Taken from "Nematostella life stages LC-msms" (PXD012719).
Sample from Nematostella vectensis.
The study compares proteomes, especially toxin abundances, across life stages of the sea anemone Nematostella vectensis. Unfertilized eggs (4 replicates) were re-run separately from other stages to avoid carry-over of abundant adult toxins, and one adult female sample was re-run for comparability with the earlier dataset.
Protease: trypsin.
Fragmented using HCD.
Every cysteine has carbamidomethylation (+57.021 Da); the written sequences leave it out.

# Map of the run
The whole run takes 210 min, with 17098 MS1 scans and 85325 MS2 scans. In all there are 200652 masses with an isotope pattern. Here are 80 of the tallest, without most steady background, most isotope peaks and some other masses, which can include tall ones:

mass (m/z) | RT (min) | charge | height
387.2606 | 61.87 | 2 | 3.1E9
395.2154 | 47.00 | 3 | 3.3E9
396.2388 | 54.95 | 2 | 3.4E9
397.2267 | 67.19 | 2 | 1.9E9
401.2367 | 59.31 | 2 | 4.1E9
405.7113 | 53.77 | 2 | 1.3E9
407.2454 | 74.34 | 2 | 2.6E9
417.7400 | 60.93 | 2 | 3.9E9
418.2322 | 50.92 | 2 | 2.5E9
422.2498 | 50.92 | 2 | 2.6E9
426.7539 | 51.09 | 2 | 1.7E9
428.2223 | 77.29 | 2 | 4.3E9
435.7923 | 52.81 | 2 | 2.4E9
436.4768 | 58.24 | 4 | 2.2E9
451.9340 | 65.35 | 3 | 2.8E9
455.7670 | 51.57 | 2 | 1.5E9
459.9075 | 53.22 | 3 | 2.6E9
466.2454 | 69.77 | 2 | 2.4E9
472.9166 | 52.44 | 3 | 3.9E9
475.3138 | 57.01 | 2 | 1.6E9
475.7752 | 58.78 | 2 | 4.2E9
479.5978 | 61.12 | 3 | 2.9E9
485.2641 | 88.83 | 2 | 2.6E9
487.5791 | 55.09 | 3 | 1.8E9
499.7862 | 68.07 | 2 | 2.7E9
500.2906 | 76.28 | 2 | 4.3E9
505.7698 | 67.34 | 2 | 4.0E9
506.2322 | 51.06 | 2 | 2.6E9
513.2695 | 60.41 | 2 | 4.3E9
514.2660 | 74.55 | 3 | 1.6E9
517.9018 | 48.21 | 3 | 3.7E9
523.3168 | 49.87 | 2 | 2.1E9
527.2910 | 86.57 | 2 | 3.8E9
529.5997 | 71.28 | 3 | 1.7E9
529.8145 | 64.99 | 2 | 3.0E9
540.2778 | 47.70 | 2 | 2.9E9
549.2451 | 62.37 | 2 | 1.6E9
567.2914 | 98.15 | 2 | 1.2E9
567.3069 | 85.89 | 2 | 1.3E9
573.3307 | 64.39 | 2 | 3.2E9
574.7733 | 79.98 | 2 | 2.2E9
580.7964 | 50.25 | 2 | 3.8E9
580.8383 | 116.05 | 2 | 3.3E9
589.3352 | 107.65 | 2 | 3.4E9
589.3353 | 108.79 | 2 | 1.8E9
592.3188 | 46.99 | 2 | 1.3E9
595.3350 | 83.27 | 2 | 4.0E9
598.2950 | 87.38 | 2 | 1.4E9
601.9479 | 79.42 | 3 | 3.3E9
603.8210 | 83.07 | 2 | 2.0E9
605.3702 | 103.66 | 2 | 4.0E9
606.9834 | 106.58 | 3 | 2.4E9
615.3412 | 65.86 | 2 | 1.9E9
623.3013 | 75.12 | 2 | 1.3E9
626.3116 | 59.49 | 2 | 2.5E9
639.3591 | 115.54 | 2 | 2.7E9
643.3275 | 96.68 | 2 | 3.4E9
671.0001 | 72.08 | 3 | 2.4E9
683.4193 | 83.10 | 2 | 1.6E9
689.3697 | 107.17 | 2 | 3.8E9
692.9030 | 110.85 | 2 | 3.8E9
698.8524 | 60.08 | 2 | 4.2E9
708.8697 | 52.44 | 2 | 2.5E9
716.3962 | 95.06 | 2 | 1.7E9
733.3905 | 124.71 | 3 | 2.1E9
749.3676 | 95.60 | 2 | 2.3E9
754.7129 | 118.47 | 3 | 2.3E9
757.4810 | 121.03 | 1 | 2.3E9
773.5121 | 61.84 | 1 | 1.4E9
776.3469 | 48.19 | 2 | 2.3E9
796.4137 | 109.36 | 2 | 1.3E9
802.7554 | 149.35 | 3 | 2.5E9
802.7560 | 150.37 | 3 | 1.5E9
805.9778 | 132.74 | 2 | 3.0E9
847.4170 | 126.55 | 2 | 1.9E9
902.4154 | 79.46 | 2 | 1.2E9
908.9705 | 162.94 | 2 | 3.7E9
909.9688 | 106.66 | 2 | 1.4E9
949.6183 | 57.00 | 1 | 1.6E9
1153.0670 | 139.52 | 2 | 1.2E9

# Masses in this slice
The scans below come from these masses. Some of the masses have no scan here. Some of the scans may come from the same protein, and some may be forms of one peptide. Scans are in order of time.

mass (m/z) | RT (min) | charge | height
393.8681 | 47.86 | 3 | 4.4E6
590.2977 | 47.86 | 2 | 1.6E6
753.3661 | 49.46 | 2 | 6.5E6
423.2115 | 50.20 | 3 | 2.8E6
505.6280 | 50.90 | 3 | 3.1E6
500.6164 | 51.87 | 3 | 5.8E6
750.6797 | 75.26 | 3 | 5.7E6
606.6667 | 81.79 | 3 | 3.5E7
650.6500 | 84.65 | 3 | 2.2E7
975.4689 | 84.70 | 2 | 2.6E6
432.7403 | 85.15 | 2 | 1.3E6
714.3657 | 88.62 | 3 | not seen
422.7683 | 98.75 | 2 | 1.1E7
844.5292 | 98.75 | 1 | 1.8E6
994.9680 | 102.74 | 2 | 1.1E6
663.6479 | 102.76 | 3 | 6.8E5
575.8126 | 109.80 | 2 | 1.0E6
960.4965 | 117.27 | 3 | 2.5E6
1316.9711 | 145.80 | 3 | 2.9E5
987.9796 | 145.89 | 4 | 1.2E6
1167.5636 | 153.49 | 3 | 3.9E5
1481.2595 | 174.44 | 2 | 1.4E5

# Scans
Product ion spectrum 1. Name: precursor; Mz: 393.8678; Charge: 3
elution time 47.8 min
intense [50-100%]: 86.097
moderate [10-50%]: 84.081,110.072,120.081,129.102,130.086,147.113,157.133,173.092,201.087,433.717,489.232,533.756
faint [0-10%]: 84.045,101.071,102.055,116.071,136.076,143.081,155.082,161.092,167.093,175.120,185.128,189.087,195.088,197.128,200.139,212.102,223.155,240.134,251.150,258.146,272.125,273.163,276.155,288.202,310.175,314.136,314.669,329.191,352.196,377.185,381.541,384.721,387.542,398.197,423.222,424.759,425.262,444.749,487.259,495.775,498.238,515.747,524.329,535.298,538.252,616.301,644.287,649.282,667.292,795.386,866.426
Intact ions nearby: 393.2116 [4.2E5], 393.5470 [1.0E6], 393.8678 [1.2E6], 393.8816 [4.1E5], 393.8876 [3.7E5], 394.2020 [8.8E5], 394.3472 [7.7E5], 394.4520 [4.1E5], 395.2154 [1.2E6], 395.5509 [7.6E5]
Match: IAEAKEDFEK, 99%
Ions assigned: [(84.045, "Imm-E-H2O"), (84.081, "Imm-K-NH3"), (86.097, "Imm-L/I"), (102.055, "Imm-E"), (120.081, "Imm-F"), (129.102, "y1-H2O"), (130.086, "y1-NH3"), (147.113, "y1"), (157.133, "a2"), (173.092, "internal AE-CO"), (185.128, "b2"), (200.139, "internal AK"), (201.087, "internal AE"), (258.146, "y2-H2O"), (272.125, "internal AEA"), (276.155, "y2"), (398.197, "y6++"), (423.222, "y3"), (433.717, "y7++"), (489.232, "y8-H2O++"), (498.238, "y8++"), (533.756, "y9++"), (538.252, "y4"), (649.282, "y5-H2O"), (667.292, "y5"), (795.386, "y6"), (866.426, "y7")]

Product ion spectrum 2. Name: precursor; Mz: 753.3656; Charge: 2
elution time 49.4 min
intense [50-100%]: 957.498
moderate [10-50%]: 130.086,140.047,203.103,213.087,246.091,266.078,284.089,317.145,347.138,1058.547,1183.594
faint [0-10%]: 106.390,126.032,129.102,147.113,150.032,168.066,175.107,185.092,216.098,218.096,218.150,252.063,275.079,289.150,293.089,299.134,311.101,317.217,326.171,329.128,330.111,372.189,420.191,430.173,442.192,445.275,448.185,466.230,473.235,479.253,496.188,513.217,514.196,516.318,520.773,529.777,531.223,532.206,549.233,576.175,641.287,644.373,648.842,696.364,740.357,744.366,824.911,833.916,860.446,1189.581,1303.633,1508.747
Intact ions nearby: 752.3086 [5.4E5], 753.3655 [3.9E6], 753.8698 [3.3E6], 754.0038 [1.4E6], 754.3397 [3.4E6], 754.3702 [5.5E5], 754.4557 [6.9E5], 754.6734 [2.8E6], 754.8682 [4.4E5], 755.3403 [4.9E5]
Match: TTNMTPSEQAQVAK, 99%
Ions assigned: [(129.102, "y1-H2O"), (130.086, "y1-NH3"), (147.113, "y1"), (175.107, "a2"), (185.092, "b2-H2O"), (203.103, "b2"), (216.098, "internal TN"), (218.096, "internal NM-CO"), (218.150, "y2"), (246.091, "internal NM"), (289.150, "a3"), (299.134, "b3-H2O"), (317.145, "b3"), (317.217, "y3"), (329.128, "internal TNM-H2O"), (347.138, "internal TNM"), (420.191, "a4"), (430.173, "b4-H2O"), (442.192, "internal PSEQ"), (445.275, "y4"), (448.185, "b4"), (479.253, "y9++"), (516.318, "y5"), (520.773, "y10-H2O++"), (529.777, "y10++"), (531.223, "b5-H2O"), (532.206, "b5-NH3"), (549.233, "b5"), (641.287, "internal PSEQAQ"), (644.373, "y6"), (744.366, "precursor-H2O++"), (860.446, "y8"), (957.498, "y9"), (1058.547, "y10"), (1189.581, "y11"), (1303.633, "y12")]

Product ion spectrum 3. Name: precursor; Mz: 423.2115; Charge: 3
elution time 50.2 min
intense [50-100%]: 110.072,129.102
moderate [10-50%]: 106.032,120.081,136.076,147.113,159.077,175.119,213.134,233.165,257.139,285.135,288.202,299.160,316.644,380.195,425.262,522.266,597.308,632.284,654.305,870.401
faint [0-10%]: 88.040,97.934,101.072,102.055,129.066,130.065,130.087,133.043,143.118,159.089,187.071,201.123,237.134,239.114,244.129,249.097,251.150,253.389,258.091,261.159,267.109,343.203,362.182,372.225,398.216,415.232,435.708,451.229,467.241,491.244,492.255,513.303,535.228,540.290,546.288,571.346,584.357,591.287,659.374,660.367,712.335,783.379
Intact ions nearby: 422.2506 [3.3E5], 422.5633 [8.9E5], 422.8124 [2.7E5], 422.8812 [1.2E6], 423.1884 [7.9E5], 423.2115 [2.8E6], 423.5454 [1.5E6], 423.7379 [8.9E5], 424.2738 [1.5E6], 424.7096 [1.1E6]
Match: HFLSADGDHLR, 99%
Ions assigned: [(88.040, "Imm-D"), (110.072, "Imm-H"), (120.081, "Imm-F"), (175.119, "y1"), (213.134, "y3++"), (257.139, "a2"), (285.135, "b2"), (288.202, "y2"), (299.160, "y5++"), (398.216, "b3"), (425.262, "y3"), (435.708, "y8++"), (467.241, "b4-H2O"), (492.255, "y9++"), (540.290, "y4"), (597.308, "y5"), (712.335, "y6"), (783.379, "y7"), (870.401, "y8")]

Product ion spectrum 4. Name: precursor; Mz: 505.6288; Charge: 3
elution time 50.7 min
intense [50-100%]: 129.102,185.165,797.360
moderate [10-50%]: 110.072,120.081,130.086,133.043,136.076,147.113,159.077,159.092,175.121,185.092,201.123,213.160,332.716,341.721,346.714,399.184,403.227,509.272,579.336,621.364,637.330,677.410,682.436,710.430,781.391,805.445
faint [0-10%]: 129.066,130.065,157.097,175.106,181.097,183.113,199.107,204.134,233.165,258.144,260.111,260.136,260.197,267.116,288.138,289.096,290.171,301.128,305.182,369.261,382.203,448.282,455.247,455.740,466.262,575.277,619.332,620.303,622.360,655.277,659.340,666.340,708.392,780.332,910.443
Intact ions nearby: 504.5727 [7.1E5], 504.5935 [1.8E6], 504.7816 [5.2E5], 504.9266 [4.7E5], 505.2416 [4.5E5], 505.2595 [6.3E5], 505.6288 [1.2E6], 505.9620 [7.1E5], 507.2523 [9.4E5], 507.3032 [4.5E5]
Match: NRKPTIPSPTYIK, 90%
Ions assigned: [(129.102, "y1-H2O"), (130.086, "y1-NH3"), (136.076, "Imm-Y"), (147.113, "y1"), (260.197, "y2"), (290.171, "b5-H2O++"), (346.714, "b6-H2O++"), (403.227, "y7++"), (579.336, "b5-H2O"), (619.332, "b11-H2O++"), (621.364, "y5"), (659.340, "internal PSPTYI"), (682.436, "a6"), (708.392, "y6"), (710.430, "b6"), (805.445, "y7")]

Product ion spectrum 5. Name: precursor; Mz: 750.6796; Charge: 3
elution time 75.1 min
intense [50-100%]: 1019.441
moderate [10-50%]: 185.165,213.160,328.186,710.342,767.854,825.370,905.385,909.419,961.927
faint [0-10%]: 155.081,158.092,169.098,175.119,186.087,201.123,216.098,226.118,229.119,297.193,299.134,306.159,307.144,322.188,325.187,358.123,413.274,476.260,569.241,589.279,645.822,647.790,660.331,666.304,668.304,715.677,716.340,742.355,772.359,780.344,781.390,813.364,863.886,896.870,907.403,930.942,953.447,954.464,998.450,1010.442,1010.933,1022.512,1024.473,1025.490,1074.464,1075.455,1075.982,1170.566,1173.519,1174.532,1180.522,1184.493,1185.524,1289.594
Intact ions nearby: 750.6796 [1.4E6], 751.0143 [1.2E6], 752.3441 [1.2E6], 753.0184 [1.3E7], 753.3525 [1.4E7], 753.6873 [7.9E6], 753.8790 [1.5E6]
Match: VIDLCDDEINRGPSPCYAR, 99%
Ions assigned: [(155.081, "internal GP"), (158.092, "y1-NH3"), (175.119, "y1"), (185.165, "a2"), (201.123, "internal ID-CO"), (213.160, "b2"), (229.119, "internal ID"), (328.186, "b3"), (589.279, "y10++"), (645.822, "y11++"), (666.304, "y5"), (710.342, "y12++"), (767.854, "y13++"), (825.370, "y14++"), (896.870, "y15-NH3++"), (905.385, "y15++"), (907.403, "y8"), (961.927, "y16++"), (1010.442, "y17-H2O++"), (1010.933, "y17-NH3++"), (1019.441, "y17++"), (1075.982, "y18++")]

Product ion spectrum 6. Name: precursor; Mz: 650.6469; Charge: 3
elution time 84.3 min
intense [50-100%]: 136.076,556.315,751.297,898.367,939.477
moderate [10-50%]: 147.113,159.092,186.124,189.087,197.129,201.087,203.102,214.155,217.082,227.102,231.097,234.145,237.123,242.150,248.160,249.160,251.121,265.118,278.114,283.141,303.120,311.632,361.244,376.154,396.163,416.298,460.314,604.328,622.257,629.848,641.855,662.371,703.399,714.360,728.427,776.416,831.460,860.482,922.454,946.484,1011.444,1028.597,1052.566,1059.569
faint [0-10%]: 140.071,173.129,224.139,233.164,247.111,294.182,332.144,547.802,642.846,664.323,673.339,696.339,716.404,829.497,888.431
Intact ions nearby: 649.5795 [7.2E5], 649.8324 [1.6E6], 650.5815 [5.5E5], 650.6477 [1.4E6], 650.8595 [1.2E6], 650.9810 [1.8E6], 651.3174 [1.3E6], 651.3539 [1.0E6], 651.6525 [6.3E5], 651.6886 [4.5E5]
Match: HGSNPEEFIYNSDVLTK, 99%
Ions assigned: [(136.076, "Imm-Y"), (147.113, "y1"), (227.102, "internal PE"), (247.111, "b5++"), (248.160, "y2"), (278.114, "internal YN"), (303.120, "b6-NH3++"), (311.632, "b6++"), (361.244, "y3"), (376.154, "b7++"), (396.163, "b4"), (460.314, "y4"), (622.257, "b6"), (662.371, "y6"), (751.297, "b7"), (776.416, "y7"), (898.367, "b8"), (922.454, "y8-NH3"), (939.477, "y8"), (1011.444, "b9"), (1052.566, "y9")]

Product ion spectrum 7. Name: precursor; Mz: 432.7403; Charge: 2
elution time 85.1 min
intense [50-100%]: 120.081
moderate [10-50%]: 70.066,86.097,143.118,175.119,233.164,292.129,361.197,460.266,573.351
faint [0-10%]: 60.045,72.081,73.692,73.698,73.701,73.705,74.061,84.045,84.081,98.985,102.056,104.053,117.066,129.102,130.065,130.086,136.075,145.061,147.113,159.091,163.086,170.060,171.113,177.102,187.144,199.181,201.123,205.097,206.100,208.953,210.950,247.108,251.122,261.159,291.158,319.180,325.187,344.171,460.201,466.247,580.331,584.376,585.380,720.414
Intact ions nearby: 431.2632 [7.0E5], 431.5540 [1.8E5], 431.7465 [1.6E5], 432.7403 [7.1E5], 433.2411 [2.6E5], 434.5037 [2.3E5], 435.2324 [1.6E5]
Match: SGFIVWR, 99%
Ions assigned: [(60.045, "a1"), (72.081, "Imm-V"), (86.097, "Imm-L/I"), (117.066, "a2"), (120.081, "Imm-F"), (145.061, "b2"), (159.091, "Imm-W"), (175.119, "y1"), (177.102, "internal GF-CO"), (205.097, "internal GF"), (233.164, "internal FI-CO"), (261.159, "internal FI"), (292.129, "b3"), (344.171, "y2-NH3"), (361.197, "y2"), (460.266, "y3"), (573.351, "y4"), (720.414, "y5")]

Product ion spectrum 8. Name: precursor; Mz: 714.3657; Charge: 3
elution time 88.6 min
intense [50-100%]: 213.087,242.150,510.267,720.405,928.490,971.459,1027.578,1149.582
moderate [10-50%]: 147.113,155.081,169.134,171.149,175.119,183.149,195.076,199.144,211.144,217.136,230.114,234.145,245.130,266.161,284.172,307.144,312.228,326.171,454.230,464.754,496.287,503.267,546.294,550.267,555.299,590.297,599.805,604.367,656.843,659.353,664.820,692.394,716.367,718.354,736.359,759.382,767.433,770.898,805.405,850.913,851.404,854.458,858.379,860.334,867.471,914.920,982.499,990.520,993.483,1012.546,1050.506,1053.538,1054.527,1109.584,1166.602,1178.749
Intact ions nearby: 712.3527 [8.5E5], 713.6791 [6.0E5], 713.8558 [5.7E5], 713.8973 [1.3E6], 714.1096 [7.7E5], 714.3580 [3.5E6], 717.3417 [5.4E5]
Match: VVLLSCGCFNPVTHMHLR at M+1, 60%
Ions assigned: [(171.149, "a2"), (175.119, "y1"), (199.144, "b2"), (312.228, "b3"), (858.379, "y14++"), (914.920, "y15++"), (971.459, "y16++"), (990.520, "y8")]

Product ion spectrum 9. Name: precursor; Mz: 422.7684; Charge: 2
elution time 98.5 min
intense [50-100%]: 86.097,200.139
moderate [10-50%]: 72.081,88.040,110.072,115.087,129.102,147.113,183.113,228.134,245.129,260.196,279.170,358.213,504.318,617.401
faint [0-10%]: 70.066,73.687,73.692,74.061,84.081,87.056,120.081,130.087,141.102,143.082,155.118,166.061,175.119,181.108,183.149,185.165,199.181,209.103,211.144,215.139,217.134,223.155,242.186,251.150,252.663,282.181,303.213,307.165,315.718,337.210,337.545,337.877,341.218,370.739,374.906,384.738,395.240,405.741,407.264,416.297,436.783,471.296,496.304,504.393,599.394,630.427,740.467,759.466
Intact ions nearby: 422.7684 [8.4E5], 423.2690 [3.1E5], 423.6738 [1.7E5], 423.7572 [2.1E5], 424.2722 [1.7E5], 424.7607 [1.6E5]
Match: NIIPFLK, 99%
Ions assigned: [(70.066, "Imm-P"), (84.081, "Imm-K-NH3"), (86.097, "Imm-L/I"), (87.056, "a1"), (120.081, "Imm-F"), (129.102, "y1-H2O"), (130.087, "y1-NH3"), (147.113, "y1"), (183.149, "internal IP-CO"), (200.139, "a2"), (211.144, "internal IP"), (217.134, "internal PF-CO"), (228.134, "b2"), (242.186, "y2-H2O"), (245.129, "internal PF"), (252.663, "y4++"), (260.196, "y2"), (341.218, "b3"), (358.213, "internal IPF"), (407.264, "y3"), (471.296, "internal IIPF"), (504.318, "y4"), (617.401, "y5")]

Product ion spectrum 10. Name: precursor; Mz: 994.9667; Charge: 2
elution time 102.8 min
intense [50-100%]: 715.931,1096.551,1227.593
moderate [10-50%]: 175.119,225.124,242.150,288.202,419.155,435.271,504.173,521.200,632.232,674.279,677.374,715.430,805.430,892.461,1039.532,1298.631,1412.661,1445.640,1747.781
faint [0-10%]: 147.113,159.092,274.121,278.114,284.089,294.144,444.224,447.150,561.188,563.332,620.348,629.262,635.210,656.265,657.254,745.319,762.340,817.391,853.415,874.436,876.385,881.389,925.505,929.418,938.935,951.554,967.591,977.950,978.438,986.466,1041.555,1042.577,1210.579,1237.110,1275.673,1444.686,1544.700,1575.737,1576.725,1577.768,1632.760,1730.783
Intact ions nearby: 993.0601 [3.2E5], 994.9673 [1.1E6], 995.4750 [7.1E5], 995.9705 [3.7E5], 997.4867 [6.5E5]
Match: LQN[+0.9840]GYNAMGFSQGGQFLR, 99%
Ions assigned: [(175.119, "y1"), (225.124, "b2-NH3"), (242.150, "b2"), (278.114, "internal YN"), (288.202, "y2"), (435.271, "y3"), (563.332, "y4"), (620.348, "y5"), (674.279, "b6-NH3"), (677.374, "y6"), (745.319, "b7-NH3"), (762.340, "b7"), (805.430, "y7"), (892.461, "y8"), (929.418, "y17-H2O++"), (1039.532, "y9"), (1096.551, "y10"), (1210.579, "y11-NH3"), (1227.593, "y11"), (1298.631, "y12"), (1412.661, "y13"), (1575.737, "y14"), (1632.760, "y15"), (1747.781, "y16")]

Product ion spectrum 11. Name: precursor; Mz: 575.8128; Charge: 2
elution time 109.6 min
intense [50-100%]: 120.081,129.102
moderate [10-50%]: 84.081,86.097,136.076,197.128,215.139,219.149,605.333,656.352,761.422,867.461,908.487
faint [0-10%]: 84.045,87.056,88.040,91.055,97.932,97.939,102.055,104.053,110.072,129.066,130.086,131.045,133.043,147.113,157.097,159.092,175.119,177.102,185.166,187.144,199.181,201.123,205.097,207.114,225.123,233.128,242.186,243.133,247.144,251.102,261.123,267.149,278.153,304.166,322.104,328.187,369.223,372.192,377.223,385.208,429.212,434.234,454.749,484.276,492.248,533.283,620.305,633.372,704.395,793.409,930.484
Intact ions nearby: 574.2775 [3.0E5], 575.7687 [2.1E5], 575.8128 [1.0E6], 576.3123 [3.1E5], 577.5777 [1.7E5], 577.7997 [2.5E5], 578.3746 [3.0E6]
Match: EIFGVIDVMK, 99%
Ions assigned: [(84.045, "Imm-E-H2O"), (84.081, "Imm-K-NH3"), (86.097, "Imm-L/I"), (88.040, "Imm-D"), (102.055, "a1"), (104.053, "Imm-M"), (120.081, "Imm-F"), (129.102, "y1-H2O"), (130.086, "y1-NH3"), (147.113, "y1"), (157.097, "internal GV"), (177.102, "internal FG-CO"), (205.097, "internal FG"), (215.139, "a2"), (225.123, "b2-H2O"), (243.133, "b2"), (261.123, "y2-NH3"), (278.153, "y2"), (304.166, "internal FGV"), (328.187, "internal VID"), (372.192, "b3-H2O"), (377.223, "y3"), (385.208, "internal GVID"), (429.212, "b4-H2O"), (454.749, "y8++"), (492.248, "y4"), (605.333, "y5"), (704.395, "y6"), (761.422, "y7"), (908.487, "y8")]

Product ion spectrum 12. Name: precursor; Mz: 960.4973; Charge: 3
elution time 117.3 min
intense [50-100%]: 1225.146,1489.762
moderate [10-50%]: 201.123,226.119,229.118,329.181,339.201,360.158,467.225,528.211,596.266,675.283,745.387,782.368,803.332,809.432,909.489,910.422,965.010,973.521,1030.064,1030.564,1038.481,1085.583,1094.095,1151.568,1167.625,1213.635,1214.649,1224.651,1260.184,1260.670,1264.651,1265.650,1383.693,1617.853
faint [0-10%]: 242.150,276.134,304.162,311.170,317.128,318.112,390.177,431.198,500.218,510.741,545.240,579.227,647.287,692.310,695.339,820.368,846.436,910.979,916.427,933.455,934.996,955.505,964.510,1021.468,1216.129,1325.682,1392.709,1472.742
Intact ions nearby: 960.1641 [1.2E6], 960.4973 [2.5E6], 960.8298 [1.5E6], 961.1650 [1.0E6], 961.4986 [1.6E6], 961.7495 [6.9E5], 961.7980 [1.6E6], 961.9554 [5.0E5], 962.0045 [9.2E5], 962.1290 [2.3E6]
Match: LDMANFQLQSLKPQLLQQSVEYER at M+1, 99%
Ions assigned: [(201.123, "a2"), (226.119, "internal PQ"), (229.118, "b2"), (242.150, "internal QL"), (276.134, "internal FQ"), (304.162, "y2"), (311.170, "internal LQS-H2O"), (317.128, "internal MAN"), (318.112, "internal DMA"), (329.181, "internal LQS"), (339.201, "internal PQL"), (360.158, "b3"), (390.177, "internal NFQ"), (431.198, "b4"), (467.225, "y3"), (510.741, "y8-H2O++"), (528.211, "b5-NH3"), (545.240, "b5"), (596.266, "y4"), (675.283, "b6-NH3"), (692.310, "b6"), (695.339, "y5"), (745.387, "y12++"), (782.368, "y6"), (803.332, "b7-NH3"), (809.432, "y13++"), (820.368, "b7"), (909.489, "y15++"), (910.422, "y7"), (916.427, "b8-NH3"), (933.455, "b8"), (964.510, "y16-H2O++"), (965.010, "y16-NH3++"), (973.521, "y16++"), (1021.468, "y8-NH3"), (1030.064, "y17++"), (1030.564, "y17++ iso1"), (1038.481, "y8"), (1085.583, "y18-NH3++"), (1094.095, "y18++"), (1151.568, "y9"), (1167.625, "y19++"), (1216.129, "y20-NH3++"), (1224.651, "y20++"), (1225.146, "y20++ iso1"), (1260.184, "y21++"), (1264.651, "y10"), (1265.650, "y10 iso1"), (1325.682, "y22++"), (1392.709, "y11"), (1472.742, "y12-NH3"), (1489.762, "y12"), (1617.853, "y13")]

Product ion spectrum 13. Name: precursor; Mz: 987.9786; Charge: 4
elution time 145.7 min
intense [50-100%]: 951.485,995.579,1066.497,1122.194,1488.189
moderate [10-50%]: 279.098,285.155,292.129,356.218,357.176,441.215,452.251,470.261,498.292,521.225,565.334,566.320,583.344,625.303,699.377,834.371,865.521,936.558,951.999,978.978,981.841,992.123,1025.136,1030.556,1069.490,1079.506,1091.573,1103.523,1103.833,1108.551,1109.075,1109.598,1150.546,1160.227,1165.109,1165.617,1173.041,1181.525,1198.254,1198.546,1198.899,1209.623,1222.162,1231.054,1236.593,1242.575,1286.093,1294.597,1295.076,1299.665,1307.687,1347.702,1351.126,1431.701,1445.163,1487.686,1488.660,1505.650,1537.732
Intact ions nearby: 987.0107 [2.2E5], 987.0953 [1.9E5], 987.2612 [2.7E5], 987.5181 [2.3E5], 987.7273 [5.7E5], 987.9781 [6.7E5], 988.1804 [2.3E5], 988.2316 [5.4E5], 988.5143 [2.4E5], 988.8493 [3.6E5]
Match: ELLNIGAYVSWIQDHLVQAEYWHDPMNEKEYR at M+2, 90%
Ions assigned: [(285.155, "internal NIG"), (292.129, "internal GAY"), (356.218, "b3"), (357.176, "internal IQD"), (452.251, "b4-H2O"), (470.261, "b4"), (565.334, "b5-H2O"), (566.320, "b5-NH3"), (583.344, "b5"), (834.371, "y12++"), (992.123, "y23+++"), (1025.136, "y24+++"), (1066.497, "y8"), (1079.506, "y25+++"), (1122.194, "y27+++"), (1173.041, "y18++"), (1181.525, "y9"), (1294.597, "y20++"), (1351.126, "y21++"), (1487.686, "y23++"), (1488.189, "y23++ iso1")]

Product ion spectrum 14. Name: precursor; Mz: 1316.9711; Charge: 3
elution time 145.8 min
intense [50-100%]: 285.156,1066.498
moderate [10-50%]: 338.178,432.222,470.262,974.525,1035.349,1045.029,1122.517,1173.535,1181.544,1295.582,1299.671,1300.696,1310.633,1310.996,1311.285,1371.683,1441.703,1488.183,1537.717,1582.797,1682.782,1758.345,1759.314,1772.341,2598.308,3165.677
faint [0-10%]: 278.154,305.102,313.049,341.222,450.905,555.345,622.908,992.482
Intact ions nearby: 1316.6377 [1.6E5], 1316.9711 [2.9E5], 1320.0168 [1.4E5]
Match: ELLNIGAYVSWIQDHLVQ[+0.9840]AEYWHDPMNEKEYR at M+1, 50%; or ELLNIGAYVSWIQDHLVQAEYWHDPMNEKEYR at M+2, 5%
The 1 Da shift has two readings: isotope or deamidation.
Ions assigned (best match): [(285.156, "internal NIG"), (338.178, "y2"), (341.222, "internal LLN"), (470.262, "b4"), (1066.498, "y8"), (1173.535, "y18++"), (1181.544, "y9"), (1310.633, "precursor-H2O+++"), (1441.703, "b24++"), (1488.183, "y23++"), (1537.717, "y24++")]

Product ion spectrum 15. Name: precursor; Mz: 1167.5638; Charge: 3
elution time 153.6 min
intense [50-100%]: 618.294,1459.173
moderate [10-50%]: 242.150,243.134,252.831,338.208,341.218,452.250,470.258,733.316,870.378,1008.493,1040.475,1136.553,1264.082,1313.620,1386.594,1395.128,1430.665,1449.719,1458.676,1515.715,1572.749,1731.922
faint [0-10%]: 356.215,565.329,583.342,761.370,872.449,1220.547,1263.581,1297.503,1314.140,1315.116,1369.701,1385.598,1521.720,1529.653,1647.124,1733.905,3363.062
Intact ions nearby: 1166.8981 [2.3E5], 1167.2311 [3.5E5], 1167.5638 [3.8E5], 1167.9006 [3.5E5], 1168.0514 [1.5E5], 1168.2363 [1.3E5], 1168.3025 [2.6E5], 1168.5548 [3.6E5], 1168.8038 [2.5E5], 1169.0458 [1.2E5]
Match: ELLNIGAYVSWIQ[+0.9840]DHLVQAEYWHDPMNEK at M+1, 70%; or ELLNIGAYVSWIQDHLVQ[+0.9840]AEYWHDPMNEK at M+1, 20%
Ions assigned (best match): [(242.150, "internal IGA"), (243.134, "b2"), (338.208, "b3-H2O"), (341.218, "internal LLN"), (356.215, "b3"), (452.250, "b4-H2O"), (470.258, "b4"), (565.329, "b5-H2O"), (583.342, "b5"), (618.294, "y5"), (733.316, "y6"), (870.378, "y7"), (1220.547, "y19++"), (1264.082, "y20++"), (1313.620, "y21++"), (1395.128, "y22++"), (1430.665, "y23++"), (1459.173, "y24++"), (1515.715, "y25++"), (1529.653, "y12-H2O"), (1572.749, "y26++")]

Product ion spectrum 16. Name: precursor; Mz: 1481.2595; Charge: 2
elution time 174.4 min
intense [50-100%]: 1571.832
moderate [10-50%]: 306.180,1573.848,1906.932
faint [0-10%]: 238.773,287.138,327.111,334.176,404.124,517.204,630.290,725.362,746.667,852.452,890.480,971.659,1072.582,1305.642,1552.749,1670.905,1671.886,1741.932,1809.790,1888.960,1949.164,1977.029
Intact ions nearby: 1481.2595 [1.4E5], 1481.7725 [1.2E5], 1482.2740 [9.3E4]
Match: LLCGADLLESFAVPGLWLDSDIESIVK at M+1, 60%
Ions assigned: [(404.124, "internal CGAD"), (630.290, "b6"), (725.362, "b7-H2O"), (890.480, "y8"), (1571.832, "y14"), (1670.905, "y15"), (1741.932, "y16")]

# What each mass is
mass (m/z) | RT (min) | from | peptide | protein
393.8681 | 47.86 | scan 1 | IAEAKEDFEK | Mitochondrial import receptor subunit TOM70 (A7RTM1)
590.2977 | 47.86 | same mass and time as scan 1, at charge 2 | IAEAKEDFEK | Mitochondrial import receptor subunit TOM70 (A7RTM1)
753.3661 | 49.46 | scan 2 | TTNMTPSEQAQVAK | Mitochondrial import receptor subunit TOM70 (A7RTM1)
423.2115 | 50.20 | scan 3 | HFLSADGDHLR | Palmitoyl-protein thioesterase 1 (A7S9F2)
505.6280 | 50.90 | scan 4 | NRKPTIPSPTYIK | Mitochondrial import receptor subunit TOM70 (A7RTM1)
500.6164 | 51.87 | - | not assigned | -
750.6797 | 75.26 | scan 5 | VIDLCDDEINRGPSPCYAR | Mitochondrial import receptor subunit TOM70 (A7RTM1)
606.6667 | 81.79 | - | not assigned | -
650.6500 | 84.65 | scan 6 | HGSNPEEFIYNSDVLTK | Nicotinamide-nucleotide adenylyltransferase (A7RIM0)
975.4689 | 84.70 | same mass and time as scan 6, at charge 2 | HGSNPEEFIYNSDVLTK | Nicotinamide-nucleotide adenylyltransferase (A7RIM0)
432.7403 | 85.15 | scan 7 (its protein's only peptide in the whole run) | SGFIVWR | RING-type E3 ubiquitin transferase (A7S739) (rests on one peptide)
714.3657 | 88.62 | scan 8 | VVLLSCGCFNPVTHMHLR at M+1 (uncertain) | Nicotinamide-nucleotide adenylyltransferase (A7RIM0), if the peptide is right
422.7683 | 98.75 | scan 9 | NIIPFLK | Palmitoyl-protein thioesterase 1 (A7S9F2)
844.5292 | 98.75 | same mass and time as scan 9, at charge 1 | NIIPFLK | Palmitoyl-protein thioesterase 1 (A7S9F2)
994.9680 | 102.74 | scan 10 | LQN[+0.9840]GYNAMGFSQGGQFLR | Palmitoyl-protein thioesterase 1 (A7S9F2)
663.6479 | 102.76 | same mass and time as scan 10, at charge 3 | LQN[+0.9840]GYNAMGFSQGGQFLR | Palmitoyl-protein thioesterase 1 (A7S9F2)
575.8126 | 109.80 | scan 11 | EIFGVIDVMK | T-complex protein 11-like protein 1 (A7RXT1)
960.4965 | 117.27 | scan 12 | LDMANFQLQSLKPQLLQQSVEYER at M+1 | T-complex protein 11-like protein 1 (A7RXT1)
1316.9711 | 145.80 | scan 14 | ELLNIGAYVSWIQDHLVQ[+0.9840]AEYWHDPMNEKEYR at M+1 (uncertain) | Palmitoyl-protein thioesterase 1 (A7S9F2), if the peptide is right
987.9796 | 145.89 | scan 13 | ELLNIGAYVSWIQDHLVQAEYWHDPMNEKEYR at M+2 | Palmitoyl-protein thioesterase 1 (A7S9F2)
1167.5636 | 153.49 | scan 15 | ELLNIGAYVSWIQ[+0.9840]DHLVQAEYWHDPMNEK at M+1 (uncertain) | Palmitoyl-protein thioesterase 1 (A7S9F2)
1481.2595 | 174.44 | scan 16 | LLCGADLLESFAVPGLWLDSDIESIVK at M+1 (uncertain) | Nicotinamide-nucleotide adenylyltransferase (A7RIM0), if the peptide is right

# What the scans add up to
- Scans 1, 2, 4 and 5: 4 peptides of Mitochondrial import receptor subunit TOM70 (NEMVEDRAFT_v1g234457, A7RTM1). These scans cover residues 70-83, 211-223, 266-284 and 373-382 of its 565 residues.
- Scans 3, 9, 10, 13 and 15: 5 peptides of Palmitoyl-protein thioesterase 1 (NEMVEDRAFT_v1g187212, A7S9F2). These scans cover residues 65-82, 125-156, 241-251 and 260-266 of its 266 residues. Scan 14 may belong here too.
- Scans 11 and 12: 2 peptides of T-complex protein 11-like protein 1 (NEMVEDRAFT_v1g241427, A7RXT1). These scans cover residues 164-197 of its 467 residues.